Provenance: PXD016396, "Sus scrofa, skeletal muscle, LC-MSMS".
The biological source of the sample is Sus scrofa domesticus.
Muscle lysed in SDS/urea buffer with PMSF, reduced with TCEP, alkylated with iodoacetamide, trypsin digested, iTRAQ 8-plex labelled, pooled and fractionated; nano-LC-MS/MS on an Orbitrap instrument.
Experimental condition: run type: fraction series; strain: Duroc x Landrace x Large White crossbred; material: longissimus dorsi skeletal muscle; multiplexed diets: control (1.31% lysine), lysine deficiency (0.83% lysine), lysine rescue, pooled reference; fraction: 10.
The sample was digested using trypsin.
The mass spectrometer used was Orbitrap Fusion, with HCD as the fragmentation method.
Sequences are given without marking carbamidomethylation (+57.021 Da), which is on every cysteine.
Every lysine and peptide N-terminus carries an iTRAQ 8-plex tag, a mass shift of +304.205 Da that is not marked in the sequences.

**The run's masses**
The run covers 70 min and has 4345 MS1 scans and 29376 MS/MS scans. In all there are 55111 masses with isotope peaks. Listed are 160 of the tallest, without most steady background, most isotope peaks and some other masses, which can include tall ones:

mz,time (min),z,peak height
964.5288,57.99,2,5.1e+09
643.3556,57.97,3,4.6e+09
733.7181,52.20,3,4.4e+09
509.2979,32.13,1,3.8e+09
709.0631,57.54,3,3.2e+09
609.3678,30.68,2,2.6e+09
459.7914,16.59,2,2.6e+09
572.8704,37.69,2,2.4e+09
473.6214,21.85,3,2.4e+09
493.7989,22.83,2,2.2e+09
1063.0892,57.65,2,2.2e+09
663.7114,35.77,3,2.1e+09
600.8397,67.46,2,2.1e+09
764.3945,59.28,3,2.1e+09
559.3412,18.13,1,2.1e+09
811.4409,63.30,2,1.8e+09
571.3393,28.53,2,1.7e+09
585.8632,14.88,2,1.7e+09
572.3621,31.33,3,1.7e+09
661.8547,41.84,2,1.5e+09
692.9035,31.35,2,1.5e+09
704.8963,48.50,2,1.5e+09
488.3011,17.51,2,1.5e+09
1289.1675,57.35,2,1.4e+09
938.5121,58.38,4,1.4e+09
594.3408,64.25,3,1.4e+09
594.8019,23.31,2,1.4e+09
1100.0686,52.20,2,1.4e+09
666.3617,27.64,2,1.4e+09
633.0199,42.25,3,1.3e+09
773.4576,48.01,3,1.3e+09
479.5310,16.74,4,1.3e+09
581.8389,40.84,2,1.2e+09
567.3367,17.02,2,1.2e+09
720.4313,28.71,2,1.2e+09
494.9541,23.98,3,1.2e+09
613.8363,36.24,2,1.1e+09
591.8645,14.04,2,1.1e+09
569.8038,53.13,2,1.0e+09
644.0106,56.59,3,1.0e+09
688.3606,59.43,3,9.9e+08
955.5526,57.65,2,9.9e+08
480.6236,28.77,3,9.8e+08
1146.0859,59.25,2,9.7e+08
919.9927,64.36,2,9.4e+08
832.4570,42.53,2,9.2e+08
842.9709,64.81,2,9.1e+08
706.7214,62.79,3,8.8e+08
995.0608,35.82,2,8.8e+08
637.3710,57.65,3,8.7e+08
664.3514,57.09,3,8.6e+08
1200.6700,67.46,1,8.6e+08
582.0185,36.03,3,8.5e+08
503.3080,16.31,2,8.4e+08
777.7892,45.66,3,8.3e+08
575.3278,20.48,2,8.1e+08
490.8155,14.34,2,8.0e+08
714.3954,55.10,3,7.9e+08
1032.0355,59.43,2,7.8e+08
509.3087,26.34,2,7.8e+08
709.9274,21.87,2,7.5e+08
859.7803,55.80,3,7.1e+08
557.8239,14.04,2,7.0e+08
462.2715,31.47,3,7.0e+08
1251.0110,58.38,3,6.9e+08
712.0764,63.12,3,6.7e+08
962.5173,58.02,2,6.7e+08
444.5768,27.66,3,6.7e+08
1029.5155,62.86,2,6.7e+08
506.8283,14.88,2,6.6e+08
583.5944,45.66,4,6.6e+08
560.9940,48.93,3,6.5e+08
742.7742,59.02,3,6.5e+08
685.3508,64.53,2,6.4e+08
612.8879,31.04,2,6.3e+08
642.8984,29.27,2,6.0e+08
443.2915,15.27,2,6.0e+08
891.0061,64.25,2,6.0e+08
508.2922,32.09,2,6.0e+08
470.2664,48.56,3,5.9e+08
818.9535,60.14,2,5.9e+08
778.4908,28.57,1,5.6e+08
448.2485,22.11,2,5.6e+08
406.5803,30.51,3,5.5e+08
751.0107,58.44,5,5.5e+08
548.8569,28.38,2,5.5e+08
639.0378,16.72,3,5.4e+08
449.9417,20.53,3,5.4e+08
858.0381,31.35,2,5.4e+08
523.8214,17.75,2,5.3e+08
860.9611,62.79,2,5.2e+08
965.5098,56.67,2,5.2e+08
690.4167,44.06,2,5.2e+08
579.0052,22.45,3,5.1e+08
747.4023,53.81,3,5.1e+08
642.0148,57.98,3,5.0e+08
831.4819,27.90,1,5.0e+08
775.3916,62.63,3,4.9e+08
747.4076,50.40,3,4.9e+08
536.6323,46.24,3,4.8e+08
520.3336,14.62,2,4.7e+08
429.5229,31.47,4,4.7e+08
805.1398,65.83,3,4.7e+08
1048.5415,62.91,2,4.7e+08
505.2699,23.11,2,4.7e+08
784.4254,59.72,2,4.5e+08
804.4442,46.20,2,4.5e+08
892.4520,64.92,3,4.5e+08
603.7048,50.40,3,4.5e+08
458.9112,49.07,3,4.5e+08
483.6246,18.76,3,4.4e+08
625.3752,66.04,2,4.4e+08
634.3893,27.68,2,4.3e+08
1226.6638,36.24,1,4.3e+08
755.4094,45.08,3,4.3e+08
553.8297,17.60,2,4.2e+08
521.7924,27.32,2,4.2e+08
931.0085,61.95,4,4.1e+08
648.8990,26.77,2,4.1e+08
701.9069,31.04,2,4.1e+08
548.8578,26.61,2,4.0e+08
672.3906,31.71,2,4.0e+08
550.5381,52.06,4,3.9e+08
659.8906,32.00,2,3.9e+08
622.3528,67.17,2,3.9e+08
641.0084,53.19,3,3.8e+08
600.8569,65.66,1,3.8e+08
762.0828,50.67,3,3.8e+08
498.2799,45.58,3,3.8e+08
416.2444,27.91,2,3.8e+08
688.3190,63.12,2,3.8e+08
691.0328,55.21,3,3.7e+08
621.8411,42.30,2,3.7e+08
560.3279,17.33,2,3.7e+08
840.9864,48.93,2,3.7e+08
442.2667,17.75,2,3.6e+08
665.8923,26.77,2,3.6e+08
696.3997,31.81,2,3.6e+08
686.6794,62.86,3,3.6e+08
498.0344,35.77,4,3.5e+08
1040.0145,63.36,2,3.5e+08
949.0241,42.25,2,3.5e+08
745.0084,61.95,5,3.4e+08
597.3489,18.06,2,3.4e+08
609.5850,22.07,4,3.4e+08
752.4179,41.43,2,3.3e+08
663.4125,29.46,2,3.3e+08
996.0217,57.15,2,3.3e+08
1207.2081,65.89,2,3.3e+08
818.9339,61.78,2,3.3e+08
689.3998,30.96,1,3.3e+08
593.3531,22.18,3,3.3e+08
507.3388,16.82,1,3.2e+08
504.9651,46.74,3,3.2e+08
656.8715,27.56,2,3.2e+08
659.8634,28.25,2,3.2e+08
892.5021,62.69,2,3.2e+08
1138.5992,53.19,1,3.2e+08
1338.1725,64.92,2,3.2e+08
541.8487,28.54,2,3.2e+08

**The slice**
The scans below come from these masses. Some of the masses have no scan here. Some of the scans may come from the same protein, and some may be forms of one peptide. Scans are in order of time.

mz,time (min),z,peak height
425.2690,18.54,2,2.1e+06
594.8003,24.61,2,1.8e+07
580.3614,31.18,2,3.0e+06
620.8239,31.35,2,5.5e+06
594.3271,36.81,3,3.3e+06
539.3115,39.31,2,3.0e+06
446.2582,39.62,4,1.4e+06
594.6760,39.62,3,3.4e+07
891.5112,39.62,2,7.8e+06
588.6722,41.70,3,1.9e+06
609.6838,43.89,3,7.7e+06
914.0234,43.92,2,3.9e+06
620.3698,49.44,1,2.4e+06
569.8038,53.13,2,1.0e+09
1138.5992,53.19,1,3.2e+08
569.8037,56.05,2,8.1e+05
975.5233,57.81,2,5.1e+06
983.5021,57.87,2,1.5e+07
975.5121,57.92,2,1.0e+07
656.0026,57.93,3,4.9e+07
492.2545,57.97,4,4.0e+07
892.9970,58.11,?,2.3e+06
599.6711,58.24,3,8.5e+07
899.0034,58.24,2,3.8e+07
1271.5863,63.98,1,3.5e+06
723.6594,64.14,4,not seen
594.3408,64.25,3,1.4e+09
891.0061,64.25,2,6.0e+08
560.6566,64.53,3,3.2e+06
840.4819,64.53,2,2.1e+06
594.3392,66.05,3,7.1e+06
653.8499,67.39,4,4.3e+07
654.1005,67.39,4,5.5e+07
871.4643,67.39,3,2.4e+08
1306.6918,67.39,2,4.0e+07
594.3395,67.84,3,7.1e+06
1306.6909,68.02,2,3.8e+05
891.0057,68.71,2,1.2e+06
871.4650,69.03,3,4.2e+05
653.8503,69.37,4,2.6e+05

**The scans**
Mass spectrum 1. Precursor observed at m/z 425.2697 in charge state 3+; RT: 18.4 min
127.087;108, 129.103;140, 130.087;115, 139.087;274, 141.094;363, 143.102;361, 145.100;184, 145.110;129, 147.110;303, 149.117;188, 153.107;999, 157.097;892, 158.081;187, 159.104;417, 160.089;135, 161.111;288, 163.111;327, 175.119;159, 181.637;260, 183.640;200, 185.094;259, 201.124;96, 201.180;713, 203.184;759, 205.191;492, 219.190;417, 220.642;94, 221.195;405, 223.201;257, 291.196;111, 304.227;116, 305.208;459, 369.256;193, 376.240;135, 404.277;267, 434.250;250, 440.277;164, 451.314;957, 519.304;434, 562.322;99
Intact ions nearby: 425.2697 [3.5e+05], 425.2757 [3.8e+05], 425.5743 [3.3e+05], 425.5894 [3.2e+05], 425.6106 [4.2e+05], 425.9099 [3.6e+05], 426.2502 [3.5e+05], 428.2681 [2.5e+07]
Peptide candidates: unknown

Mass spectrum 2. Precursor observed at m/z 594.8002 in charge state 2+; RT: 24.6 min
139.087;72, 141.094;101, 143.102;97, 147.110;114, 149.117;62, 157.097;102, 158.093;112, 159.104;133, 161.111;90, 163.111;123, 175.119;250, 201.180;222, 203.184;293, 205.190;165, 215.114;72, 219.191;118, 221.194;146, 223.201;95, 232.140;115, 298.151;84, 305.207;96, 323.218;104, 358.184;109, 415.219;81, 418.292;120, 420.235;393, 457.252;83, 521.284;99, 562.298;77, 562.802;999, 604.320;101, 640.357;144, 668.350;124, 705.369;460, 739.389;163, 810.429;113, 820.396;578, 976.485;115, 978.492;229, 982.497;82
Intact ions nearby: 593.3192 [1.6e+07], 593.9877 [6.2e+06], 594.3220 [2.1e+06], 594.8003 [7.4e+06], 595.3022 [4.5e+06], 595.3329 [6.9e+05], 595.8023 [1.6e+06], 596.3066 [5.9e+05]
Peptide candidates:
#1 DTFAAM[+15.9949]GR: almost certain
Source protein: HUMMLC2B (HUMMLC2B, A1XQT5)
Fragment annotation:
* 562.802 = precursor-CH4SO^2+
* 705.369 = y7-CH4SO
* 420.235 = b1
* 175.119 = y1
* 739.389 = b4
* 640.357 = a3
* 668.350 = b3
* 232.140 = y2
* 810.429 = b5
* 158.093 = y1-NH3
* 604.320 = y6-CH4SO
* 521.284 = b2
* 457.252 = y5-CH4SO
* 215.114 = y2-NH3

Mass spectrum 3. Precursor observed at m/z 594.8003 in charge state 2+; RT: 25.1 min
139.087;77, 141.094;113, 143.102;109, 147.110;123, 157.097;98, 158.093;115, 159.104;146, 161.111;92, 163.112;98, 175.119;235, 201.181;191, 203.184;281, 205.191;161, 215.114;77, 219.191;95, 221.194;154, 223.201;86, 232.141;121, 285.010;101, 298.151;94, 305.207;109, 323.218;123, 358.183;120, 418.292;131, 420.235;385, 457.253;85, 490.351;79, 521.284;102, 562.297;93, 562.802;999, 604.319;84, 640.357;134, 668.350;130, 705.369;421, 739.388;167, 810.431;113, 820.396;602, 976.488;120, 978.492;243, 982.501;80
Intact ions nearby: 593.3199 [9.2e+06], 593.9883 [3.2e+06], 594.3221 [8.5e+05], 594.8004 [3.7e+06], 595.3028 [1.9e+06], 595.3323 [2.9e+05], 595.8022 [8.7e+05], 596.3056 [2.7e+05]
Same precursor as scan 2 and at about the same time. Shared peaks include scan 2's b1, b2, b3, b4, b5, y1 and y2.
Peptide candidates:
#1 DTFAAM[+15.9949]GR: almost certain
Source protein: HUMMLC2B (HUMMLC2B, A1XQT5)
Fragment annotation:
* 562.802 = precursor-CH4SO^2+
* 705.369 = y7-CH4SO
* 420.235 = b1
* 175.119 = y1
* 739.388 = b4
* 640.357 = a3
* 668.350 = b3
* 232.141 = y2
* 158.093 = y1-NH3
* 810.431 = b5
* 521.284 = b2
* 604.319 = y6-CH4SO
* 215.114 = y2-NH3

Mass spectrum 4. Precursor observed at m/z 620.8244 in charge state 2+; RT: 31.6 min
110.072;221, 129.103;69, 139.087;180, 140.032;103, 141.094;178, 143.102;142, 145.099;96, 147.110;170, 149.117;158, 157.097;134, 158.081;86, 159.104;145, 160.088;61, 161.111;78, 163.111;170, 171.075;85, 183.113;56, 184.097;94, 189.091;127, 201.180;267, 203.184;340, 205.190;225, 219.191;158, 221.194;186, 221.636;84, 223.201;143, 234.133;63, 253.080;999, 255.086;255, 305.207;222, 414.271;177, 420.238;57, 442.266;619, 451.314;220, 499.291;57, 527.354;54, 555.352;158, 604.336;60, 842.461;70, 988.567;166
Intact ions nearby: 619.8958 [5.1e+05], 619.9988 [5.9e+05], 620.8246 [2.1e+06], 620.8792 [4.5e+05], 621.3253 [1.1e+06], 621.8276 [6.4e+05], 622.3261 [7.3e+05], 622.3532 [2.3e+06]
Peptide candidates: not identified

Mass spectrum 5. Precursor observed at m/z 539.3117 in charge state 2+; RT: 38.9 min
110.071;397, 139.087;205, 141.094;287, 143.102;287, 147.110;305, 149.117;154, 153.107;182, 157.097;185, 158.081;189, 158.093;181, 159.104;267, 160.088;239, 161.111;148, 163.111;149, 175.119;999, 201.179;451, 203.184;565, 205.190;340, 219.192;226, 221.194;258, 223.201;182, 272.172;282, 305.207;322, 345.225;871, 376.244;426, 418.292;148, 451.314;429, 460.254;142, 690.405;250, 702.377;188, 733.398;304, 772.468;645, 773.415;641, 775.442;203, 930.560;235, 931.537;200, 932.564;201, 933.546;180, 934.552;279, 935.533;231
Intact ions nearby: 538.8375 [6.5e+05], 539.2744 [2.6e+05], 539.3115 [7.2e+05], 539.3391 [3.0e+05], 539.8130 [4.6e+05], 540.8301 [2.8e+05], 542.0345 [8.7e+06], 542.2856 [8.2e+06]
Peptide candidates:
#1 ALEDLGR: highly likely
Source protein: Long-chain-fatty-acid--CoA ligase (ACSL1, A0A0B8S0C6)
Fragment annotation:
* 175.119 = y1
* 345.225 = y3
* 376.244 = b1
* 733.398 = b4
* 702.377 = y6
* 158.093 = y1-NH3
* 460.254 = y4

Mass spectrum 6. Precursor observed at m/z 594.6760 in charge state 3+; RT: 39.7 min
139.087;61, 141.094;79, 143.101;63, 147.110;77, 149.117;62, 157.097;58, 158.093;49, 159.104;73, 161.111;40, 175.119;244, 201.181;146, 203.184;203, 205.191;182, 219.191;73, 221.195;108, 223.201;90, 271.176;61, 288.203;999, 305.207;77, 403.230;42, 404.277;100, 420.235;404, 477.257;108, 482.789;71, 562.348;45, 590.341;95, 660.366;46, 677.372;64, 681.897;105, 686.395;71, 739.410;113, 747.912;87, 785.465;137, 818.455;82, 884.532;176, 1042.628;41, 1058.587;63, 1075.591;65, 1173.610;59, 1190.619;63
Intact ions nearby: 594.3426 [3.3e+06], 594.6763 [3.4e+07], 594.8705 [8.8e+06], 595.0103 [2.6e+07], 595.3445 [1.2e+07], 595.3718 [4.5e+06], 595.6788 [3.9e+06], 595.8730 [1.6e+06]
Peptide candidates:
#1 DGIIDKEDLR: almost certain
Source protein: HUMMLC2B (HUMMLC2B, A1XQT5)
Fragment annotation:
* 288.203 = y2
* 420.235 = b1
* 175.119 = y1
* 739.410 = b8-NH3^2+
* 477.257 = b2
* 681.897 = y9^2+
* 590.341 = b3
* 747.912 = b8^2+
* 818.455 = b5
* 482.789 = y5^2+
* 677.372 = internal-DKE
* 271.176 = y2-NH3
* 158.093 = y1-NH3
* 562.348 = a3
* 403.230 = y3

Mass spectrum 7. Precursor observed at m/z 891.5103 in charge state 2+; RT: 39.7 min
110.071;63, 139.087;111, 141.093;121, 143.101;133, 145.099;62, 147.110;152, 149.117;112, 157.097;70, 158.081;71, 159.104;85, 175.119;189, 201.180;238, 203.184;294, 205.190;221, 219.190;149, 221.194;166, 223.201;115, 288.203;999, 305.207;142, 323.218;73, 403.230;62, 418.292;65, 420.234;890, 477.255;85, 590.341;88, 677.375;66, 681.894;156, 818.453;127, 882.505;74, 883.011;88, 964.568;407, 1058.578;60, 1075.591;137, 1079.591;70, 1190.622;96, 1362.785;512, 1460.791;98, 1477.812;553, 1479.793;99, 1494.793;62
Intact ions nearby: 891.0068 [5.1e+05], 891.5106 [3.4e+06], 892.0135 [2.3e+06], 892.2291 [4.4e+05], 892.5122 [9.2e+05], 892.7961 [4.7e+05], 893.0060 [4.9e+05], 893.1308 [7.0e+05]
The same neutral mass as scan 6, at another charge and at about the same time. Recurring here: that scan's b1, b2, b3, b5, y1, y2, y3 and y9^2+.
Peptide candidates:
#1 DGIIDKEDLR: almost certain
Source protein: HUMMLC2B (HUMMLC2B, A1XQT5)
Fragment annotation:
* 288.203 = y2
* 420.234 = b1
* 1477.812 = b8-NH3
* 1362.785 = y9
* 964.568 = y5
* 175.119 = y1
* 681.894 = y9^2+
* 818.453 = b5
* 590.341 = b3
* 883.011 = precursor-NH3^2+
* 477.255 = b2
* 882.505 = precursor-H2O^2+
* 1079.591 = y6
* 677.375 = internal-DKE
* 403.230 = y3

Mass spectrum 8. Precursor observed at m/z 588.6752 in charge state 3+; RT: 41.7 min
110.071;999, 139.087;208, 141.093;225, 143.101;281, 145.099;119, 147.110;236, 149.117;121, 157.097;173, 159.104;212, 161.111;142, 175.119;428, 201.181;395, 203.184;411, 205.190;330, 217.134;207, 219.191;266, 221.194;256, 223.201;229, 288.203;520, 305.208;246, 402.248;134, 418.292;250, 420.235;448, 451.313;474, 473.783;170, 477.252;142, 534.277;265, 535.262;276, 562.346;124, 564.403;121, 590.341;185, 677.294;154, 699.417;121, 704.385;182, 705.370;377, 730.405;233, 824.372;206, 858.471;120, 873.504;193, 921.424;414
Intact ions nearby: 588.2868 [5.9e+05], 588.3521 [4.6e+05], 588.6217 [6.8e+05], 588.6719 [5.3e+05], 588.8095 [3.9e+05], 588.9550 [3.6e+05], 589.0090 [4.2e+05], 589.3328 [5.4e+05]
Peptide candidates:
#1 DGIIDKED[-18.0106]LR: about even
#2 DGIIDKE[-18.0106]DLR: about even
The doubt is over which residue is modified.
Source protein: HUMMLC2B (HUMMLC2B, A1XQT5)
Fragment annotation under the best match:
* 288.203 = y2
* 420.235 = b1
* 175.119 = y1
* 730.405 = b8-NH3^2+
* 590.341 = b3
* 473.783 = y5^2+
* 477.252 = b2
* 562.346 = a3

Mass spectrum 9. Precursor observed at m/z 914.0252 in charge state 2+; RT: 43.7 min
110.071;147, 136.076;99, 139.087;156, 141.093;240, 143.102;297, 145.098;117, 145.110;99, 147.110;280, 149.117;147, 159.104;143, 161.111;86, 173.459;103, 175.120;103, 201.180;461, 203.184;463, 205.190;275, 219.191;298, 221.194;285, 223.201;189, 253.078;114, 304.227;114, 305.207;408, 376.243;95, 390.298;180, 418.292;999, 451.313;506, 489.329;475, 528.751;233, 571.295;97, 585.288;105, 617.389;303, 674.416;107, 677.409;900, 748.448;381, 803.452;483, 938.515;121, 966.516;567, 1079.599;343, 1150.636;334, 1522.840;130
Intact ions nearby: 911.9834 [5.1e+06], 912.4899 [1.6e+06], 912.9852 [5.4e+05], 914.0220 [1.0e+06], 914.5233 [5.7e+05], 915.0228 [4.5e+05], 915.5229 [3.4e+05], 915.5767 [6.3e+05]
Peptide candidates:
#1 LAQGEYIAPEK: almost certain
Source protein: Long-chain-fatty-acid--CoA ligase (ACSL1, A0A0B8S0C6)
Fragment annotation:
* 418.292 = b1
* 677.409 = y3
* 966.516 = b6
* 451.313 = y1
* 803.452 = b5
* 489.329 = b2
* 748.448 = y4
* 1079.599 = b7
* 1150.636 = b8
* 617.389 = b3
* 390.298 = a1
* 938.515 = a6
* 674.416 = b4
* 136.076 = imm. Y

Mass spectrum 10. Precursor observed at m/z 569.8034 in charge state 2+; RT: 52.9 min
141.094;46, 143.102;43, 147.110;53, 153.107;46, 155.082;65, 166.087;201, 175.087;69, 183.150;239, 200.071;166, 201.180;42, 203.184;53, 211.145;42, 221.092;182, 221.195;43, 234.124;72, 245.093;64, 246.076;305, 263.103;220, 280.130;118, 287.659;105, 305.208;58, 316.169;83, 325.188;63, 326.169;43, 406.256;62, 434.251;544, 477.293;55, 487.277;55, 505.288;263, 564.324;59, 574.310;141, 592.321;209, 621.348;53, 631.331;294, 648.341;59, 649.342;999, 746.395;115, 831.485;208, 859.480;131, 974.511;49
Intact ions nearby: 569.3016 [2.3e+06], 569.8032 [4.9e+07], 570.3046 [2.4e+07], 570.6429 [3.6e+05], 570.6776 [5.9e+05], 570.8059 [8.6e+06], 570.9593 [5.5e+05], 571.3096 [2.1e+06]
Peptide candidates:
#1 EASGPINF: almost certain
Source protein: HUMMLC2B (HUMMLC2B, A1XQT5)
Fragment annotation:
* 649.342 = b4
* 434.251 = b1
* 631.331 = b4-H2O
* 505.288 = b2
* 183.150 = internal-PI-CO
* 263.103 = y2-NH3
* 592.321 = b3
* 831.485 = a6
* 166.087 = y1
* 574.310 = b3-H2O
* 859.480 = b6
* 280.130 = y2
* 746.395 = b5
* 155.082 = internal-GP
* 325.188 = internal-PIN
* 406.256 = a1
* 564.324 = a3
* 487.277 = b2-H2O
* 477.293 = a2
* 621.348 = a4
* 211.145 = internal-PI

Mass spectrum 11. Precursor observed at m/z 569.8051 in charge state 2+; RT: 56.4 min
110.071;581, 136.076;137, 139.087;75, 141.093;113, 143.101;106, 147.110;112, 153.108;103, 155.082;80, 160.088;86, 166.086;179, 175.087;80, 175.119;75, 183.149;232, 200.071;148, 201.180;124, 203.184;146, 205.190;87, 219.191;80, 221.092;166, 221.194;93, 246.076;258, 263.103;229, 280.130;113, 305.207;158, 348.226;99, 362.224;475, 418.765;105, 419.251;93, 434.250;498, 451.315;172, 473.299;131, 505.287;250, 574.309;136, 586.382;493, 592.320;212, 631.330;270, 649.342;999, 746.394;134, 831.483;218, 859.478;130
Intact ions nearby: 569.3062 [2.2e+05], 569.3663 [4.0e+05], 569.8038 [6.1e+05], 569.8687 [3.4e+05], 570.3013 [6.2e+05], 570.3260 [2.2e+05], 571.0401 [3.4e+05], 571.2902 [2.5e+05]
The same precursor as scan 10, but 3 min later. Shared peaks include scan 10's b1, b2, b3, b4, b5, b6, y1 and y2.
Peptide candidates:
#1 EASGPINF: almost certain
Source protein: HUMMLC2B (HUMMLC2B, A1XQT5)
Fragment annotation:
* 649.342 = b4
* 434.250 = b1
* 631.330 = b4-H2O
* 505.287 = b2
* 263.103 = y2-NH3
* 831.483 = a6
* 592.320 = b3
* 166.086 = y1
* 574.309 = b3-H2O
* 746.394 = b5
* 859.478 = b6
* 280.130 = y2

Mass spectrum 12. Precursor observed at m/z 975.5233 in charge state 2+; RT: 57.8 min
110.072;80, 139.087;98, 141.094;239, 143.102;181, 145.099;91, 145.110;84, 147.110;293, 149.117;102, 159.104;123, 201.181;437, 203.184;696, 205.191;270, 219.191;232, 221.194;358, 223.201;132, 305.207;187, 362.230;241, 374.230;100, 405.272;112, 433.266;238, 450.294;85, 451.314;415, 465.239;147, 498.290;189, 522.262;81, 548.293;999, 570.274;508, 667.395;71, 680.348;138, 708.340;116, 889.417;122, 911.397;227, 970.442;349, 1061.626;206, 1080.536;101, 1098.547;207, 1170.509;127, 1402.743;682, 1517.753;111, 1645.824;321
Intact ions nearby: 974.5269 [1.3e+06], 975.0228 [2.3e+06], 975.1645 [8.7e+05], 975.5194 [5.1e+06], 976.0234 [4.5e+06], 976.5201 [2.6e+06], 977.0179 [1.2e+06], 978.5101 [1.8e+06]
Peptide candidates:
#1 GADPEDVITGAFK with a sodium ion in place of a proton (+21.982 Da); the site is not settled: about even
Source protein: HUMMLC2B (HUMMLC2B, A1XQT5), if the peptide is right
Fragment annotation:
* 548.293 = b3
* 1402.743 = y10
* 451.314 = y1
* 362.230 = b1
* 433.266 = b2
* 911.397 = b6
* 305.207 = intact tag
* 405.272 = a2
* 1517.753 = y11

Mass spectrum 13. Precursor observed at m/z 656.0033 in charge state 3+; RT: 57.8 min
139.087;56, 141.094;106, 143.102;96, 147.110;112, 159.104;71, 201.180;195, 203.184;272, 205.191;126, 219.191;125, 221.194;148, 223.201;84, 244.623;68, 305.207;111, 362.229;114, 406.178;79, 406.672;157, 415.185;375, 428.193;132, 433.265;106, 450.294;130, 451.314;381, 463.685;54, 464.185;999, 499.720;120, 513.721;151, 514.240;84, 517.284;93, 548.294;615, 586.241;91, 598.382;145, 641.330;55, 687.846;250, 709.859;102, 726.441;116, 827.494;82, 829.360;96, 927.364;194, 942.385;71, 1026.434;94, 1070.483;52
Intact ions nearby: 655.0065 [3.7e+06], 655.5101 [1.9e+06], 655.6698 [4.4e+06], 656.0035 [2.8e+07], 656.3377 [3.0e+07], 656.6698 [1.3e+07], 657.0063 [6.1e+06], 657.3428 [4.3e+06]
Peptide candidates:
#1 GADPEDVITGAFK + a calcium ion in place of two protons (+37.947 Da) (site open): highly likely
Source protein: HUMMLC2B (HUMMLC2B, A1XQT5)
Fragment annotation:
* 451.314 = y1
* 927.364 = b6
* 598.382 = y2
* 726.441 = y4
* 362.229 = b1
* 433.265 = b2
* 1026.434 = b7
* 586.241 = b3
* 827.494 = y5

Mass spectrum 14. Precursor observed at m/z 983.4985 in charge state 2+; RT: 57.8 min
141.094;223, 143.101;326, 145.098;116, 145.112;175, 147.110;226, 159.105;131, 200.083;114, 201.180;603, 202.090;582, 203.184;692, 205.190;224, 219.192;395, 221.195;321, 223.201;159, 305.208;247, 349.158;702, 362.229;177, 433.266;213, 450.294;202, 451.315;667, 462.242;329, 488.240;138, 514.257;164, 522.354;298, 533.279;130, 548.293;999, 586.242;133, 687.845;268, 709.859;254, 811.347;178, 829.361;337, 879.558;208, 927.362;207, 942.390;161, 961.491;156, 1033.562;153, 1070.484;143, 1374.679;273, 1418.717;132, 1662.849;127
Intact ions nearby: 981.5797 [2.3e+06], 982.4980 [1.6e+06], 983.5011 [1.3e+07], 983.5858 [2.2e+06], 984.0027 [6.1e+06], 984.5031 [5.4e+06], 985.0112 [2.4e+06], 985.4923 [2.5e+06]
Peptide candidates:
#1 GADPEDVITGAFK + a calcium ion in place of two protons (+37.947 Da) (site open): about even
Source protein: HUMMLC2B (HUMMLC2B, A1XQT5), if the peptide is right
Fragment annotation:
* 548.293 = b3
* 451.315 = y1
* 709.859 = y10^2+
* 305.208 = intact tag
* 433.266 = b2
* 927.362 = b6
* 362.229 = b1
* 1418.717 = y10

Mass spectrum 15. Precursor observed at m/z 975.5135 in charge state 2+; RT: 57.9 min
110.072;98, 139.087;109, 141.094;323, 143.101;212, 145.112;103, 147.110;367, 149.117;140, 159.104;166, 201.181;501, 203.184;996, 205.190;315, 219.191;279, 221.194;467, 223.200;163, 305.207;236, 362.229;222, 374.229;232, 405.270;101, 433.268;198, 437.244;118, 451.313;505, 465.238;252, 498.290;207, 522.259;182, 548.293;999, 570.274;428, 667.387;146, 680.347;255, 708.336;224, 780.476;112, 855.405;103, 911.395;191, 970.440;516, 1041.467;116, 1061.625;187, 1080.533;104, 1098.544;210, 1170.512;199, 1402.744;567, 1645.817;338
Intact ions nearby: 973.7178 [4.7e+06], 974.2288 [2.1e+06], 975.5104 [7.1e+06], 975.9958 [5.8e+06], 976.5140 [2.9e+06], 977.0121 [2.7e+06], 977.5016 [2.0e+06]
Peptide candidates:
#1 GADPEDVITGAFK plus a sodium ion in place of a proton (+21.982 Da), site not determined: about even
Source protein: HUMMLC2B (HUMMLC2B, A1XQT5), if the peptide is right
Fragment annotation:
* 548.293 = b3
* 1402.744 = y10
* 451.313 = y1
* 362.229 = b1
* 433.268 = b2
* 911.395 = b6
* 405.270 = a2

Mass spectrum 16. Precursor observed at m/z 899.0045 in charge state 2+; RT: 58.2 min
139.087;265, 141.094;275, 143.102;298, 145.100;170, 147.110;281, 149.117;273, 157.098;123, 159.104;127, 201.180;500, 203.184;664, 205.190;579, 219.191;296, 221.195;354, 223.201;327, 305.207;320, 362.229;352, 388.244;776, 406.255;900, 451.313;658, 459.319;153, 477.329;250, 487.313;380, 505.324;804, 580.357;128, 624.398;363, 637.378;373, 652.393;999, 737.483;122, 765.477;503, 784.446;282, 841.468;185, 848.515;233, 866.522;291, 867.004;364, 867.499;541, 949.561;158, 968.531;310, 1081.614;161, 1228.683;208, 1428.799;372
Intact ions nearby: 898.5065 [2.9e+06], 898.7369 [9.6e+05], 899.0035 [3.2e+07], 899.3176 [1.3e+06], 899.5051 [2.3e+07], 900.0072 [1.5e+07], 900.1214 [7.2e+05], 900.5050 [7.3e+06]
Peptide candidates:
#1 TVFLTM[+15.9949]FGEK: almost certain
Source protein: HUMMLC2B (HUMMLC2B, A1XQT5)
Fragment annotation:
* 652.393 = b3
* 406.255 = b1
* 505.324 = b2
* 451.313 = y1
* 867.499 = precursor-CH4SO^2+ iso1
* 765.477 = b4
* 487.313 = b2-H2O
* 637.378 = y3
* 867.004 = precursor-CH4SO^2+
* 624.398 = a3
* 968.531 = y6-CH4SO
* 866.522 = b5
* 784.446 = y4
* 477.329 = a2
* 848.515 = b5-H2O
* 1228.683 = y8-CH4SO
* 1081.614 = y7-CH4SO
* 949.561 = b6-CH4SO
* 580.357 = y2
* 737.483 = a4

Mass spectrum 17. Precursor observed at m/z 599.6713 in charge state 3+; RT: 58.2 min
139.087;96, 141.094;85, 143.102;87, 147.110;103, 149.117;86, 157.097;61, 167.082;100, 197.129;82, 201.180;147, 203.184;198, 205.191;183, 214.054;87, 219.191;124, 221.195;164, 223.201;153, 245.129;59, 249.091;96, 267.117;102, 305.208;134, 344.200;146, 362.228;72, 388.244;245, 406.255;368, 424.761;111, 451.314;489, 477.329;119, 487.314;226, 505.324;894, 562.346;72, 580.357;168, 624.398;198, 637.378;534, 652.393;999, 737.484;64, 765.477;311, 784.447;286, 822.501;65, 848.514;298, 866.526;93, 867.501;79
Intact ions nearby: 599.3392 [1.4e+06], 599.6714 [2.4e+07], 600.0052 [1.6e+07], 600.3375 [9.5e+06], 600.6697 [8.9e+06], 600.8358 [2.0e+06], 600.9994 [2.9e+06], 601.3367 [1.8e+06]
The same neutral mass as scan 16, in a different charge state and at about the same time. The peaks in common include scan 16's b2, b3, b4, b5, y1, y2, y3 and y4.
Peptide candidates:
#1 TVFLTM[+15.9949]FGEK: almost certain
Source protein: HUMMLC2B (HUMMLC2B, A1XQT5)
Fragment annotation:
* 652.393 = b3
* 505.324 = b2
* 637.378 = y3
* 451.314 = y1
* 406.255 = b1
* 765.477 = b4
* 848.514 = b5-H2O
* 784.447 = y4
* 487.314 = b2-H2O
* 624.398 = a3
* 580.357 = y2
* 477.329 = a2
* 249.091 = internal-TM[+15.9949]
* 866.526 = b5
* 562.346 = y2-H2O
* 737.484 = a4

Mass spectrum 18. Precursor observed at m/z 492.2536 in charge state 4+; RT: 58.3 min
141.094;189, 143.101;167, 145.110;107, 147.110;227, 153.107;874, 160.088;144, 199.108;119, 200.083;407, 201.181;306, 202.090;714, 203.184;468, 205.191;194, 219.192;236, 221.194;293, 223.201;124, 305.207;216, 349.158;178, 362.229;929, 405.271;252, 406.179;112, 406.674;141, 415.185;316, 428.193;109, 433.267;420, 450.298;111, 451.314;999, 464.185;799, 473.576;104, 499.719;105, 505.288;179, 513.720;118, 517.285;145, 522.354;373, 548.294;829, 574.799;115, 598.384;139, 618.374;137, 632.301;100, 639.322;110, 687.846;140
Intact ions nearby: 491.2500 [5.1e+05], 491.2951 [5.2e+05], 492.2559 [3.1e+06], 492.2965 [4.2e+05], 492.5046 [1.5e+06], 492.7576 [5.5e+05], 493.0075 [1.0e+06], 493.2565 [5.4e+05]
Peptide candidates:
#1 GADPEDVITGAFK with a calcium ion in place of two protons (+37.947 Da); the site is not settled: about even
Source protein: HUMMLC2B (HUMMLC2B, A1XQT5), if the peptide is right
Fragment annotation:
* 451.314 = y1
* 362.229 = b1
* 548.294 = b3
* 433.267 = b2
* 405.271 = a2
* 305.207 = intact tag
* 598.384 = y2

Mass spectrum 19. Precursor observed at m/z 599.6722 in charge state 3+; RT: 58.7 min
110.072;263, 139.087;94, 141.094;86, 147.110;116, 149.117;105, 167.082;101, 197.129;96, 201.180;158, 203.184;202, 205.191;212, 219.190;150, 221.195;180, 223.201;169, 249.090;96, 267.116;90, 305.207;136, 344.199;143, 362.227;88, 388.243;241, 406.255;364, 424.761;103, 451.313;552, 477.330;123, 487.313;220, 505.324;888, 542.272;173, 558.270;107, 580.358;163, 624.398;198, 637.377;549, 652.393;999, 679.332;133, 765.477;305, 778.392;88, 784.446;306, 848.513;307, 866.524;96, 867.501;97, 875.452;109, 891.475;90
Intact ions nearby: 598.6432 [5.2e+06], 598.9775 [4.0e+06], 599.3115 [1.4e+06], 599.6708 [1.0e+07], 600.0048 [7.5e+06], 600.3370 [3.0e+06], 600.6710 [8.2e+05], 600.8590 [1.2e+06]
Same neutral mass as scan 16, in a different charge state. Recurring here: scan 16's b2, b3, b4, b5, y1, y2, y3 and y4.
Peptide candidates:
#1 TVFLTM[+15.9949]FGEK: almost certain
Source protein: HUMMLC2B (HUMMLC2B, A1XQT5)
Fragment annotation:
* 652.393 = b3
* 505.324 = b2
* 451.313 = y1
* 637.377 = y3
* 406.255 = b1
* 848.513 = b5-H2O
* 784.446 = y4
* 765.477 = b4
* 487.313 = b2-H2O
* 624.398 = a3
* 580.358 = y2
* 477.330 = a2
* 866.524 = b5
* 249.090 = internal-TM[+15.9949]

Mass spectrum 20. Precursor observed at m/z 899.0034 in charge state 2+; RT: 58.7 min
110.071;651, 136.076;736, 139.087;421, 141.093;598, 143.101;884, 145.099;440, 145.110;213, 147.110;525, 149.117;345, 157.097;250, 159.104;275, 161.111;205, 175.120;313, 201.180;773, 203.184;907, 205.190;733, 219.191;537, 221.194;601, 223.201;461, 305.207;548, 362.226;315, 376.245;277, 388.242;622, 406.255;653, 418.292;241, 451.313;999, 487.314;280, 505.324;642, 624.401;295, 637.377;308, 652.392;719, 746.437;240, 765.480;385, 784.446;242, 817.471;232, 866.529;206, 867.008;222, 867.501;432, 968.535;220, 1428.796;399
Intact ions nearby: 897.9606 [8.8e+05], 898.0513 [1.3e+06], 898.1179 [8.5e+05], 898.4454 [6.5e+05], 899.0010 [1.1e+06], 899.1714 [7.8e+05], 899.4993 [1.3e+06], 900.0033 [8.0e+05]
Same neutral mass as scan 17, in a different charge state. The peaks in common include that scan's b1, b2, b3, b4, b5, y1, y3 and y4.
Peptide candidates:
#1 TVFLTM[+15.9949]FGEK: almost certain
Source protein: HUMMLC2B (HUMMLC2B, A1XQT5)
Fragment annotation:
* 451.313 = y1
* 652.392 = b3
* 406.255 = b1
* 505.324 = b2
* 765.480 = b4
* 637.377 = y3
* 624.401 = a3
* 487.314 = b2-H2O
* 784.446 = y4
* 866.529 = b5

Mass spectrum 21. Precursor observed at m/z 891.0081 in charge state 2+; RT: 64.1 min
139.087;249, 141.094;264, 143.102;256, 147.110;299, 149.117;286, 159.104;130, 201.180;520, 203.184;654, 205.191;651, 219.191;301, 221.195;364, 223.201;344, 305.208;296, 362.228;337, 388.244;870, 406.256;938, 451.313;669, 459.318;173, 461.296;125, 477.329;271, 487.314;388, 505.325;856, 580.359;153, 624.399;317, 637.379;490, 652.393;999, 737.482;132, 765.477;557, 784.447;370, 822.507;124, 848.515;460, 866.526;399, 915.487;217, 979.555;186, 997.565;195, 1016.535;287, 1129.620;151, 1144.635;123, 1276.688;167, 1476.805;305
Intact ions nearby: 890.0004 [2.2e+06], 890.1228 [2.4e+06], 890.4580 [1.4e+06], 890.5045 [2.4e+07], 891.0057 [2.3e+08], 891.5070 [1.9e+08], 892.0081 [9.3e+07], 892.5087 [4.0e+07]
Against scan 17, this peptide measures about 15.99 Da lighter. The peaks in common include scan 17's b2, b3, b4, b5, y1, y2, y3 and y4.
Peptide candidates:
#1 TVFLTMFGEK: almost certain
Source protein: HUMMLC2B (HUMMLC2B, A1XQT5)
Fragment annotation:
* 652.393 = b3
* 406.256 = b1
* 505.325 = b2
* 451.313 = y1
* 765.477 = b4
* 637.379 = y3
* 848.515 = b5-H2O
* 866.526 = b5
* 487.314 = b2-H2O
* 784.447 = y4
* 624.399 = a3
* 1016.535 = y6
* 477.329 = a2
* 915.487 = y5
* 997.565 = b6
* 979.555 = b6-H2O
* 1276.688 = y8
* 580.359 = y2
* 1129.620 = y7
* 737.482 = a4
* 1144.635 = b7

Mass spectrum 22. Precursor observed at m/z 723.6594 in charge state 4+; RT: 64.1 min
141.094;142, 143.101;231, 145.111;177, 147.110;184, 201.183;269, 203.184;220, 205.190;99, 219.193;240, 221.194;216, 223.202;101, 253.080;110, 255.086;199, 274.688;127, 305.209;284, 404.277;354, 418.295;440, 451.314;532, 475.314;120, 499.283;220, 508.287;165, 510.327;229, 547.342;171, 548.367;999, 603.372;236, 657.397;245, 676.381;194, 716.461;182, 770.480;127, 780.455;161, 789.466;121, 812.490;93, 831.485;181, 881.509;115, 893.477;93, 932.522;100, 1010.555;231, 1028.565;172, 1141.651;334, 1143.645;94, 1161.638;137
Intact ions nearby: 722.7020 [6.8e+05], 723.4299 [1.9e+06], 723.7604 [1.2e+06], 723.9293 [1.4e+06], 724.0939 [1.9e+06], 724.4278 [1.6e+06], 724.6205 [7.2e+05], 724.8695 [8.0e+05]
Peptide candidates:
#1 GISLHPELFSIDNGLLTPTMK: highly likely
Source protein: Long-chain-fatty-acid--CoA ligase (ACSL1, A0A0B8S0C6)
Fragment annotation:
* 451.314 = y1
* 305.209 = intact tag
* 780.455 = y4
* 475.314 = b2
* 881.509 = y5
* 812.490 = b5

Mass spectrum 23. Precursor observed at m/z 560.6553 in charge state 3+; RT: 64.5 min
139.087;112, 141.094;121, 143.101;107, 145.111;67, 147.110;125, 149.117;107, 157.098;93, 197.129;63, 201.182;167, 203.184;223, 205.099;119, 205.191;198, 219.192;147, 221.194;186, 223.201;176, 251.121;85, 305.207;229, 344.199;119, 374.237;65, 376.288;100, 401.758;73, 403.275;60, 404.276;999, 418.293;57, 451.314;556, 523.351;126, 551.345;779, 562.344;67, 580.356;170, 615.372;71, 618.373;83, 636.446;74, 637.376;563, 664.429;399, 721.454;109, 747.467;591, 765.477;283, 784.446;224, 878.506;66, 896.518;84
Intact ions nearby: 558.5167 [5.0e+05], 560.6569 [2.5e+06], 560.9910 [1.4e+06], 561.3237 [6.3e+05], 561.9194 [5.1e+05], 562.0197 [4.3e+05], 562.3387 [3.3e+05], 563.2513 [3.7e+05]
Relative to scan 21, this peptide measures about 101.06 Da lighter. Shared peaks include scan 21's y1, y2, y3 and y4. Shifted by that mass: scan 21's b2 to 404.276 (b1 here), b3 to 551.345 (b2 here), b4 to 664.429 (b3 here), b5 to 765.477 (b4 here), b6 to 896.518 (b5 here).
Peptide candidates:
#1 VFLTMFGEK: almost certain
Source protein: HUMMLC2B (HUMMLC2B, A1XQT5)
Fragment annotation:
* 404.276 = b1
* 551.345 = b2
* 747.467 = b4-H2O
* 637.376 = y3
* 451.314 = y1
* 664.429 = b3
* 765.477 = b4
* 784.446 = y4
* 580.356 = y2
* 523.351 = a2
* 376.288 = a1
* 896.518 = b5
* 562.344 = y2-H2O
* 878.506 = b5-H2O

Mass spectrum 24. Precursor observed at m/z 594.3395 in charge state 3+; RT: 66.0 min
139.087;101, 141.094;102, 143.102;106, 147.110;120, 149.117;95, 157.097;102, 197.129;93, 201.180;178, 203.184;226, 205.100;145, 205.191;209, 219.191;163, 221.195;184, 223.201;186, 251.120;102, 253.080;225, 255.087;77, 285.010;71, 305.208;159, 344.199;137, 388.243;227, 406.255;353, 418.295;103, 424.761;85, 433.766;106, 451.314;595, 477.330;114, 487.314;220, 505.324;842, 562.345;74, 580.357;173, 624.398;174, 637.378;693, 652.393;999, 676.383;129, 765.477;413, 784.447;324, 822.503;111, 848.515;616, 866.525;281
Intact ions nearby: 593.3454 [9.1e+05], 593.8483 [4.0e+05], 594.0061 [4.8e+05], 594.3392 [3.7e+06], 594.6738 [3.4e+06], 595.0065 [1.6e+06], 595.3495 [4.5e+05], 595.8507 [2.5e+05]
Same neutral mass as scan 21, in a different charge state, but 2 min later. The peaks in common include that scan's b2, b3, b4, b5, y1, y2, y3 and y4.
Peptide candidates:
#1 TVFLTMFGEK: almost certain
Source protein: HUMMLC2B (HUMMLC2B, A1XQT5)
Fragment annotation:
* 652.393 = b3
* 505.324 = b2
* 637.378 = y3
* 848.515 = b5-H2O
* 451.314 = y1
* 765.477 = b4
* 406.255 = b1
* 784.447 = y4
* 866.525 = b5
* 487.314 = b2-H2O
* 624.398 = a3
* 580.357 = y2
* 477.330 = a2
* 562.345 = y2-H2O

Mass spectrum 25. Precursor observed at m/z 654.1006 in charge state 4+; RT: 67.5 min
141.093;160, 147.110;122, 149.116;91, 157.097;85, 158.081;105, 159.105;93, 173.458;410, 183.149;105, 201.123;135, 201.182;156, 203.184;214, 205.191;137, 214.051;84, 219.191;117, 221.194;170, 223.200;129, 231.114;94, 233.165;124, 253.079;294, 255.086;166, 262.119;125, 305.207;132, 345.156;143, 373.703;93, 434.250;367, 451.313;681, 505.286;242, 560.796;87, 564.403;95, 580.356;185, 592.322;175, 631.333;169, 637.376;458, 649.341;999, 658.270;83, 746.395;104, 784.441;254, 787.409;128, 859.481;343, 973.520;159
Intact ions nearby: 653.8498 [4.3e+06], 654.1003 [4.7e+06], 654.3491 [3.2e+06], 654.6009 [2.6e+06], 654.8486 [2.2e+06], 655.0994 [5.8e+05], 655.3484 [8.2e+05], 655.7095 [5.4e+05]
Peptide candidates:
#1 EASGPINFTVFLTM[+15.9949]FGEK via the M+1 peak: almost certain
Source protein: HUMMLC2B (HUMMLC2B, A1XQT5)
Fragment annotation:
* 649.341 = b4
* 451.313 = y1
* 637.376 = y3
* 434.250 = b1
* 859.481 = b6
* 784.441 = y4
* 505.286 = b2
* 580.356 = y2
* 592.322 = b3
* 631.333 = b4-H2O
* 973.520 = b7
* 201.123 = internal-TV
* 262.119 = internal-NF
* 746.395 = b5

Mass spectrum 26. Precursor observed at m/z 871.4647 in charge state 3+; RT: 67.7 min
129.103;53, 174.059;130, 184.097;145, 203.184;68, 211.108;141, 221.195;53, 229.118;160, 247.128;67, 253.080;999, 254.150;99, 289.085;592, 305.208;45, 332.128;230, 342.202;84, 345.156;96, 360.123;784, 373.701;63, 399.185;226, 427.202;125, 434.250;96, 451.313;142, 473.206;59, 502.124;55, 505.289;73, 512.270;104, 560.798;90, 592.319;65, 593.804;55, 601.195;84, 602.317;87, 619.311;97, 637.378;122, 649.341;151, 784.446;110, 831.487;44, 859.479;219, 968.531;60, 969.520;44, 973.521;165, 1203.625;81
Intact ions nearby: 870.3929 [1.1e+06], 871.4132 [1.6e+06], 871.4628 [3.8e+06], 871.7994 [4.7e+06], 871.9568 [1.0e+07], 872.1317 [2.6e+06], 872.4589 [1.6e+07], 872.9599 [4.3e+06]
Compared with scan 19, the neutral mass is about 815.38 Da heavier. The peaks in common include scan 19's y1, y3 and y4.
Peptide candidates:
#1 EASGPINFTVFLTM[+15.9949]FGEK: almost certain
Source protein: HUMMLC2B (HUMMLC2B, A1XQT5)
Fragment annotation:
* 859.479 = b6
* 973.521 = b7
* 649.341 = b4
* 451.313 = y1
* 637.378 = y3
* 784.446 = y4
* 434.250 = b1
* 1203.625 = b9-H2O
* 505.289 = b2
* 592.319 = b3
* 968.531 = y6-CH4SO
* 831.487 = a6

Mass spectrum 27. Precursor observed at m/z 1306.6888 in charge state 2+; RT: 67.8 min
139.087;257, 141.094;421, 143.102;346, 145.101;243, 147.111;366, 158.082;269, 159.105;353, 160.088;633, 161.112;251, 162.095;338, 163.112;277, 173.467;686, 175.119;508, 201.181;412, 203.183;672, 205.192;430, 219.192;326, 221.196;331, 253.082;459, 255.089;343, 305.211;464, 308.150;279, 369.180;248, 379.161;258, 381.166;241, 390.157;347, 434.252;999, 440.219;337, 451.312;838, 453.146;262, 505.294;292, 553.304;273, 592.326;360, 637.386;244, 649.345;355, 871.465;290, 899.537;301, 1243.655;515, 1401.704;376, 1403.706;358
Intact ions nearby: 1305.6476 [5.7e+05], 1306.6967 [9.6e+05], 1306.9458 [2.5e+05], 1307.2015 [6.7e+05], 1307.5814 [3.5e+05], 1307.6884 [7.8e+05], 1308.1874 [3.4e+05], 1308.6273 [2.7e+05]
Same neutral mass as scan 26, at another charge and at about the same time. Recurring here: scan 26's b1, b2, b3, b4, y1 and y3.
Peptide candidates:
#1 EASGPINFTVFLTM[+15.9949]FGEK: highly likely
Source protein: HUMMLC2B (HUMMLC2B, A1XQT5)
Fragment annotation:
* 434.252 = b1
* 451.312 = y1
* 305.211 = intact tag
* 592.326 = b3
* 649.345 = b4
* 505.294 = b2
* 637.386 = y3

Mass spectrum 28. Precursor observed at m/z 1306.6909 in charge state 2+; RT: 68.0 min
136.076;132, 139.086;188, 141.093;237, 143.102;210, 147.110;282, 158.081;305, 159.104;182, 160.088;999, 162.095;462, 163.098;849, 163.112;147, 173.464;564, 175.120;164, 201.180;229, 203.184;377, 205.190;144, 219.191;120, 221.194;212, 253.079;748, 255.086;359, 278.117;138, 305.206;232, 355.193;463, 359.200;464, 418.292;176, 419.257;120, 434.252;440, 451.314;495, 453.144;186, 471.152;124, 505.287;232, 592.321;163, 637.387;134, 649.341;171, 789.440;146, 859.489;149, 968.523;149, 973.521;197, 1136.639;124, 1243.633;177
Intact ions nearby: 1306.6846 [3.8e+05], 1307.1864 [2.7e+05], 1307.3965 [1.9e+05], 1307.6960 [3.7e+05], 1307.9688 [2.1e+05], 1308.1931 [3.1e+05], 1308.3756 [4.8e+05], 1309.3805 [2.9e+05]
The same precursor as scan 27 and at about the same time. Recurring here: scan 27's b1, b2, b3, b4, y1 and y3.
Peptide candidates:
#1 EASGPINFTVFLTM[+15.9949]FGEK: highly likely
Source protein: HUMMLC2B (HUMMLC2B, A1XQT5)
Fragment annotation:
* 451.314 = y1
* 434.252 = b1
* 505.287 = b2
* 973.521 = b7
* 649.341 = b4
* 592.321 = b3
* 968.523 = y6-CH4SO
* 859.489 = b6
* 637.387 = y3

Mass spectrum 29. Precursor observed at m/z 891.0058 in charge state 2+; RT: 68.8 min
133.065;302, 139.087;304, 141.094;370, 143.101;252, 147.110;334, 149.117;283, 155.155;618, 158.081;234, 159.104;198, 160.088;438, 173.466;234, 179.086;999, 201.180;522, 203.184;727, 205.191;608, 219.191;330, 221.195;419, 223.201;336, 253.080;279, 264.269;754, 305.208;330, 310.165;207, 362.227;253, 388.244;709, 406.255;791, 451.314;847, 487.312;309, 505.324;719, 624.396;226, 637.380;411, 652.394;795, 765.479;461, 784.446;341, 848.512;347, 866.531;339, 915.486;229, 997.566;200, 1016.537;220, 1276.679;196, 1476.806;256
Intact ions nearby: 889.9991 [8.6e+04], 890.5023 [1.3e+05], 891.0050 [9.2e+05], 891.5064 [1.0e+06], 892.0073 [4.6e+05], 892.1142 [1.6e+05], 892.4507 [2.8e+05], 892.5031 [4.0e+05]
Same neutral mass as scan 24, at another charge, but 3 min later. The peaks in common include that scan's b1, b2, b3, b4, b5, y1, y3 and y4.
Peptide candidates:
#1 TVFLTMFGEK: almost certain
Source protein: HUMMLC2B (HUMMLC2B, A1XQT5)
Fragment annotation:
* 451.314 = y1
* 652.394 = b3
* 406.255 = b1
* 505.324 = b2
* 765.479 = b4
* 637.380 = y3
* 848.512 = b5-H2O
* 784.446 = y4
* 866.531 = b5
* 487.312 = b2-H2O
* 915.486 = y5
* 624.396 = a3
* 1016.537 = y6
* 997.566 = b6
* 1276.679 = y8

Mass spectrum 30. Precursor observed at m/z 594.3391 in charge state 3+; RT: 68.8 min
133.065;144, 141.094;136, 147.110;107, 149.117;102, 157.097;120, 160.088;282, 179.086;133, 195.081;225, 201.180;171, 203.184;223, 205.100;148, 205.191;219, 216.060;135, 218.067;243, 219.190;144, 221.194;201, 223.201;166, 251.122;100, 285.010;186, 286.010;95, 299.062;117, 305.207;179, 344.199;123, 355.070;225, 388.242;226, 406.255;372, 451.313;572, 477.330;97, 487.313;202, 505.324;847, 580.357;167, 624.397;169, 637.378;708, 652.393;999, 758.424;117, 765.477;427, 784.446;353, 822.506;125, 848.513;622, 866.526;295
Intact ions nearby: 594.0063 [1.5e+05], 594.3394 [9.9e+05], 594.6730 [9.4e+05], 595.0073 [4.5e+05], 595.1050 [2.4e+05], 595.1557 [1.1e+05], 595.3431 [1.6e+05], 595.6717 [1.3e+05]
The same precursor as scan 24, but 3 min later. Shared peaks include that scan's b2, b3, b4, b5, y1, y2, y3 and y4.
Peptide candidates:
#1 TVFLTMFGEK: almost certain
Source protein: HUMMLC2B (HUMMLC2B, A1XQT5)
Fragment annotation:
* 652.393 = b3
* 505.324 = b2
* 637.378 = y3
* 848.513 = b5-H2O
* 451.313 = y1
* 765.477 = b4
* 406.255 = b1
* 784.446 = y4
* 866.526 = b5
* 487.313 = b2-H2O
* 624.397 = a3
* 580.357 = y2
* 477.330 = a2

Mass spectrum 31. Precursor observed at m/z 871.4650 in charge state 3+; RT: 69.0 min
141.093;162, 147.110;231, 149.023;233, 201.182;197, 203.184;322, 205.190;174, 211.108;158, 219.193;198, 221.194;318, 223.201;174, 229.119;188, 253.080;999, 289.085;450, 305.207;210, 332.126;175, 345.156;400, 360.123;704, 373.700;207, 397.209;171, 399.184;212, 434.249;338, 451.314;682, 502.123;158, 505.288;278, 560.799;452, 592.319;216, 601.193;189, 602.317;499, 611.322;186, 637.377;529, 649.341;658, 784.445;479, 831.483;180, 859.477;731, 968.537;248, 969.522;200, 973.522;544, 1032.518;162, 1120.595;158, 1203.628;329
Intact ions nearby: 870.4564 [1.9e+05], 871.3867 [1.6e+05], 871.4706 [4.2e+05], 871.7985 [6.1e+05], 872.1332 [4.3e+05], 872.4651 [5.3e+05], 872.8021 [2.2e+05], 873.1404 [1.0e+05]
Same precursor as scan 26. Shared peaks include that scan's b2, b3, b4, b6, b7, y1, y3 and y4.
Peptide candidates:
#1 EASGPINFTVFLTM[+15.9949]FGEK: almost certain
Source protein: HUMMLC2B (HUMMLC2B, A1XQT5)
Fragment annotation:
* 859.477 = b6
* 451.314 = y1
* 649.341 = b4
* 973.522 = b7
* 637.377 = y3
* 784.445 = y4
* 434.249 = b1
* 1203.628 = b9-H2O
* 505.288 = b2
* 592.319 = b3
* 831.483 = a6
* 1032.518 = y6
* 1120.595 = b8

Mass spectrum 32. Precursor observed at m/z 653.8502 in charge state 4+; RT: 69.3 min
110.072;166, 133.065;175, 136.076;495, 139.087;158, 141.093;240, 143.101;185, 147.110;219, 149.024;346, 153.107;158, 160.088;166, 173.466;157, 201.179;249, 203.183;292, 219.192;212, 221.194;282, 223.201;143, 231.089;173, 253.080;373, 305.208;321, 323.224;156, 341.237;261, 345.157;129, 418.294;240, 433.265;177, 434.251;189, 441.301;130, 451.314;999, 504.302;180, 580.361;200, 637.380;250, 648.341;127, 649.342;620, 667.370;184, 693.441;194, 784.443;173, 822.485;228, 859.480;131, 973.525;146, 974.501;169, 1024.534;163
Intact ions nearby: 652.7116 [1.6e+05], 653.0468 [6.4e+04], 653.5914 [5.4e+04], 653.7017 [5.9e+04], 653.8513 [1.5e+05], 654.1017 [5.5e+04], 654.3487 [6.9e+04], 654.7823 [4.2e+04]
Same neutral mass as scan 26, in a different charge state, but 2 min later. The peaks in common include that scan's b1, b4, b6, b7, y1, y3 and y4.
Peptide candidates:
#1 EASGPINFTVFLTM[+15.9949]FGEK: highly likely
Source protein: HUMMLC2B (HUMMLC2B, A1XQT5)
Fragment annotation:
* 451.314 = y1
* 649.342 = b4
* 637.380 = y3
* 580.361 = y2
* 434.251 = b1
* 784.443 = y4
* 973.525 = b7
* 859.480 = b6

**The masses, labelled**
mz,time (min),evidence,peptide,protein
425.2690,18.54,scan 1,unknown,-
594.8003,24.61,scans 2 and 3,DTFAAM[+15.9949]GR,HUMMLC2B
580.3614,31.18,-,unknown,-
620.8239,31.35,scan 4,unknown,-
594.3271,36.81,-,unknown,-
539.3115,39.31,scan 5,ALEDLGR,ACSL1
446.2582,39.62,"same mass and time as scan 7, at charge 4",DGIIDKEDLR,HUMMLC2B
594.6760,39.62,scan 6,DGIIDKEDLR,HUMMLC2B
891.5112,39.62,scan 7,DGIIDKEDLR,HUMMLC2B
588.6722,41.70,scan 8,DGIIDKED[-18.0106]LR (site uncertain),HUMMLC2B
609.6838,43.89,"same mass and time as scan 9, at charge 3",LAQGEYIAPEK,ACSL1
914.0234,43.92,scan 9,LAQGEYIAPEK,ACSL1
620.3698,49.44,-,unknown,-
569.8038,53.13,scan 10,EASGPINF,HUMMLC2B
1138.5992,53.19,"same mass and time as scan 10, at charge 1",EASGPINF,HUMMLC2B
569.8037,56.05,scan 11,EASGPINF,HUMMLC2B
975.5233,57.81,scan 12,"GADPEDVITGAFK, carrying a sodium ion in place of a proton (+21.982 Da) at an undetermined site (only a guess)","HUMMLC2B, if the peptide is right"
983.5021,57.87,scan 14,"GADPEDVITGAFK plus a calcium ion in place of two protons (+37.947 Da), site not determined (only a guess)","HUMMLC2B, if the peptide is right"
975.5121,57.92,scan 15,GADPEDVITGAFK + a sodium ion in place of a proton (+21.982 Da) (site open) (only a guess),"HUMMLC2B, if the peptide is right"
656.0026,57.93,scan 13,GADPEDVITGAFK with a calcium ion in place of two protons (+37.947 Da) (unlocalised),HUMMLC2B
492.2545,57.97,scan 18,GADPEDVITGAFK with a calcium ion in place of two protons (+37.947 Da) (unlocalised) (only a guess),"HUMMLC2B, if the peptide is right"
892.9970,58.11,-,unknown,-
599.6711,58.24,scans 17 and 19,TVFLTM[+15.9949]FGEK,HUMMLC2B
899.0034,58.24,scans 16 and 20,TVFLTM[+15.9949]FGEK,HUMMLC2B
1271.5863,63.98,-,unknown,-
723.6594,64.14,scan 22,GISLHPELFSIDNGLLTPTMK,ACSL1
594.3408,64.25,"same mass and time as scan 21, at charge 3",TVFLTMFGEK,HUMMLC2B
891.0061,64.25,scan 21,TVFLTMFGEK,HUMMLC2B
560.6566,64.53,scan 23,VFLTMFGEK,HUMMLC2B
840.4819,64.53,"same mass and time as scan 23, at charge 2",VFLTMFGEK,HUMMLC2B
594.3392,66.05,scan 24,TVFLTMFGEK,HUMMLC2B
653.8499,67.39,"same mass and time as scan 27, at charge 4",EASGPINFTVFLTM[+15.9949]FGEK,HUMMLC2B
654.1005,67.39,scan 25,EASGPINFTVFLTM[+15.9949]FGEK via the M+1 peak,HUMMLC2B
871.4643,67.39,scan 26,EASGPINFTVFLTM[+15.9949]FGEK,HUMMLC2B
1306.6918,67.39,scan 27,EASGPINFTVFLTM[+15.9949]FGEK,HUMMLC2B
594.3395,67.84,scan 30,TVFLTMFGEK,HUMMLC2B
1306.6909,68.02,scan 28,EASGPINFTVFLTM[+15.9949]FGEK,HUMMLC2B
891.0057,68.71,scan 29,TVFLTMFGEK,HUMMLC2B
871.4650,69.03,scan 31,EASGPINFTVFLTM[+15.9949]FGEK,HUMMLC2B
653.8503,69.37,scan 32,EASGPINFTVFLTM[+15.9949]FGEK,HUMMLC2B

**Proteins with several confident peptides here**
- Scans 2, 3, 6, 7, 8, 10, 11, 13, 16, 17, 19, 20, 21, 23, 24, 25, 26, 27, 28, 29, 30, 31 and 32: 7 peptides of HUMMLC2B (HUMMLC2B, A1XQT5). These scans cover residues 42-59, 73-90 and 93-105 of its 169 residues. Scans 12, 14, 15 and 18 may belong here too.
- Scans 5, 9 and 22: 3 peptides of Long-chain-fatty-acid--CoA ligase (ACSL1, A0A0B8S0C6). These scans cover residues 251-257, 563-573 and 656-676 of its 699 residues.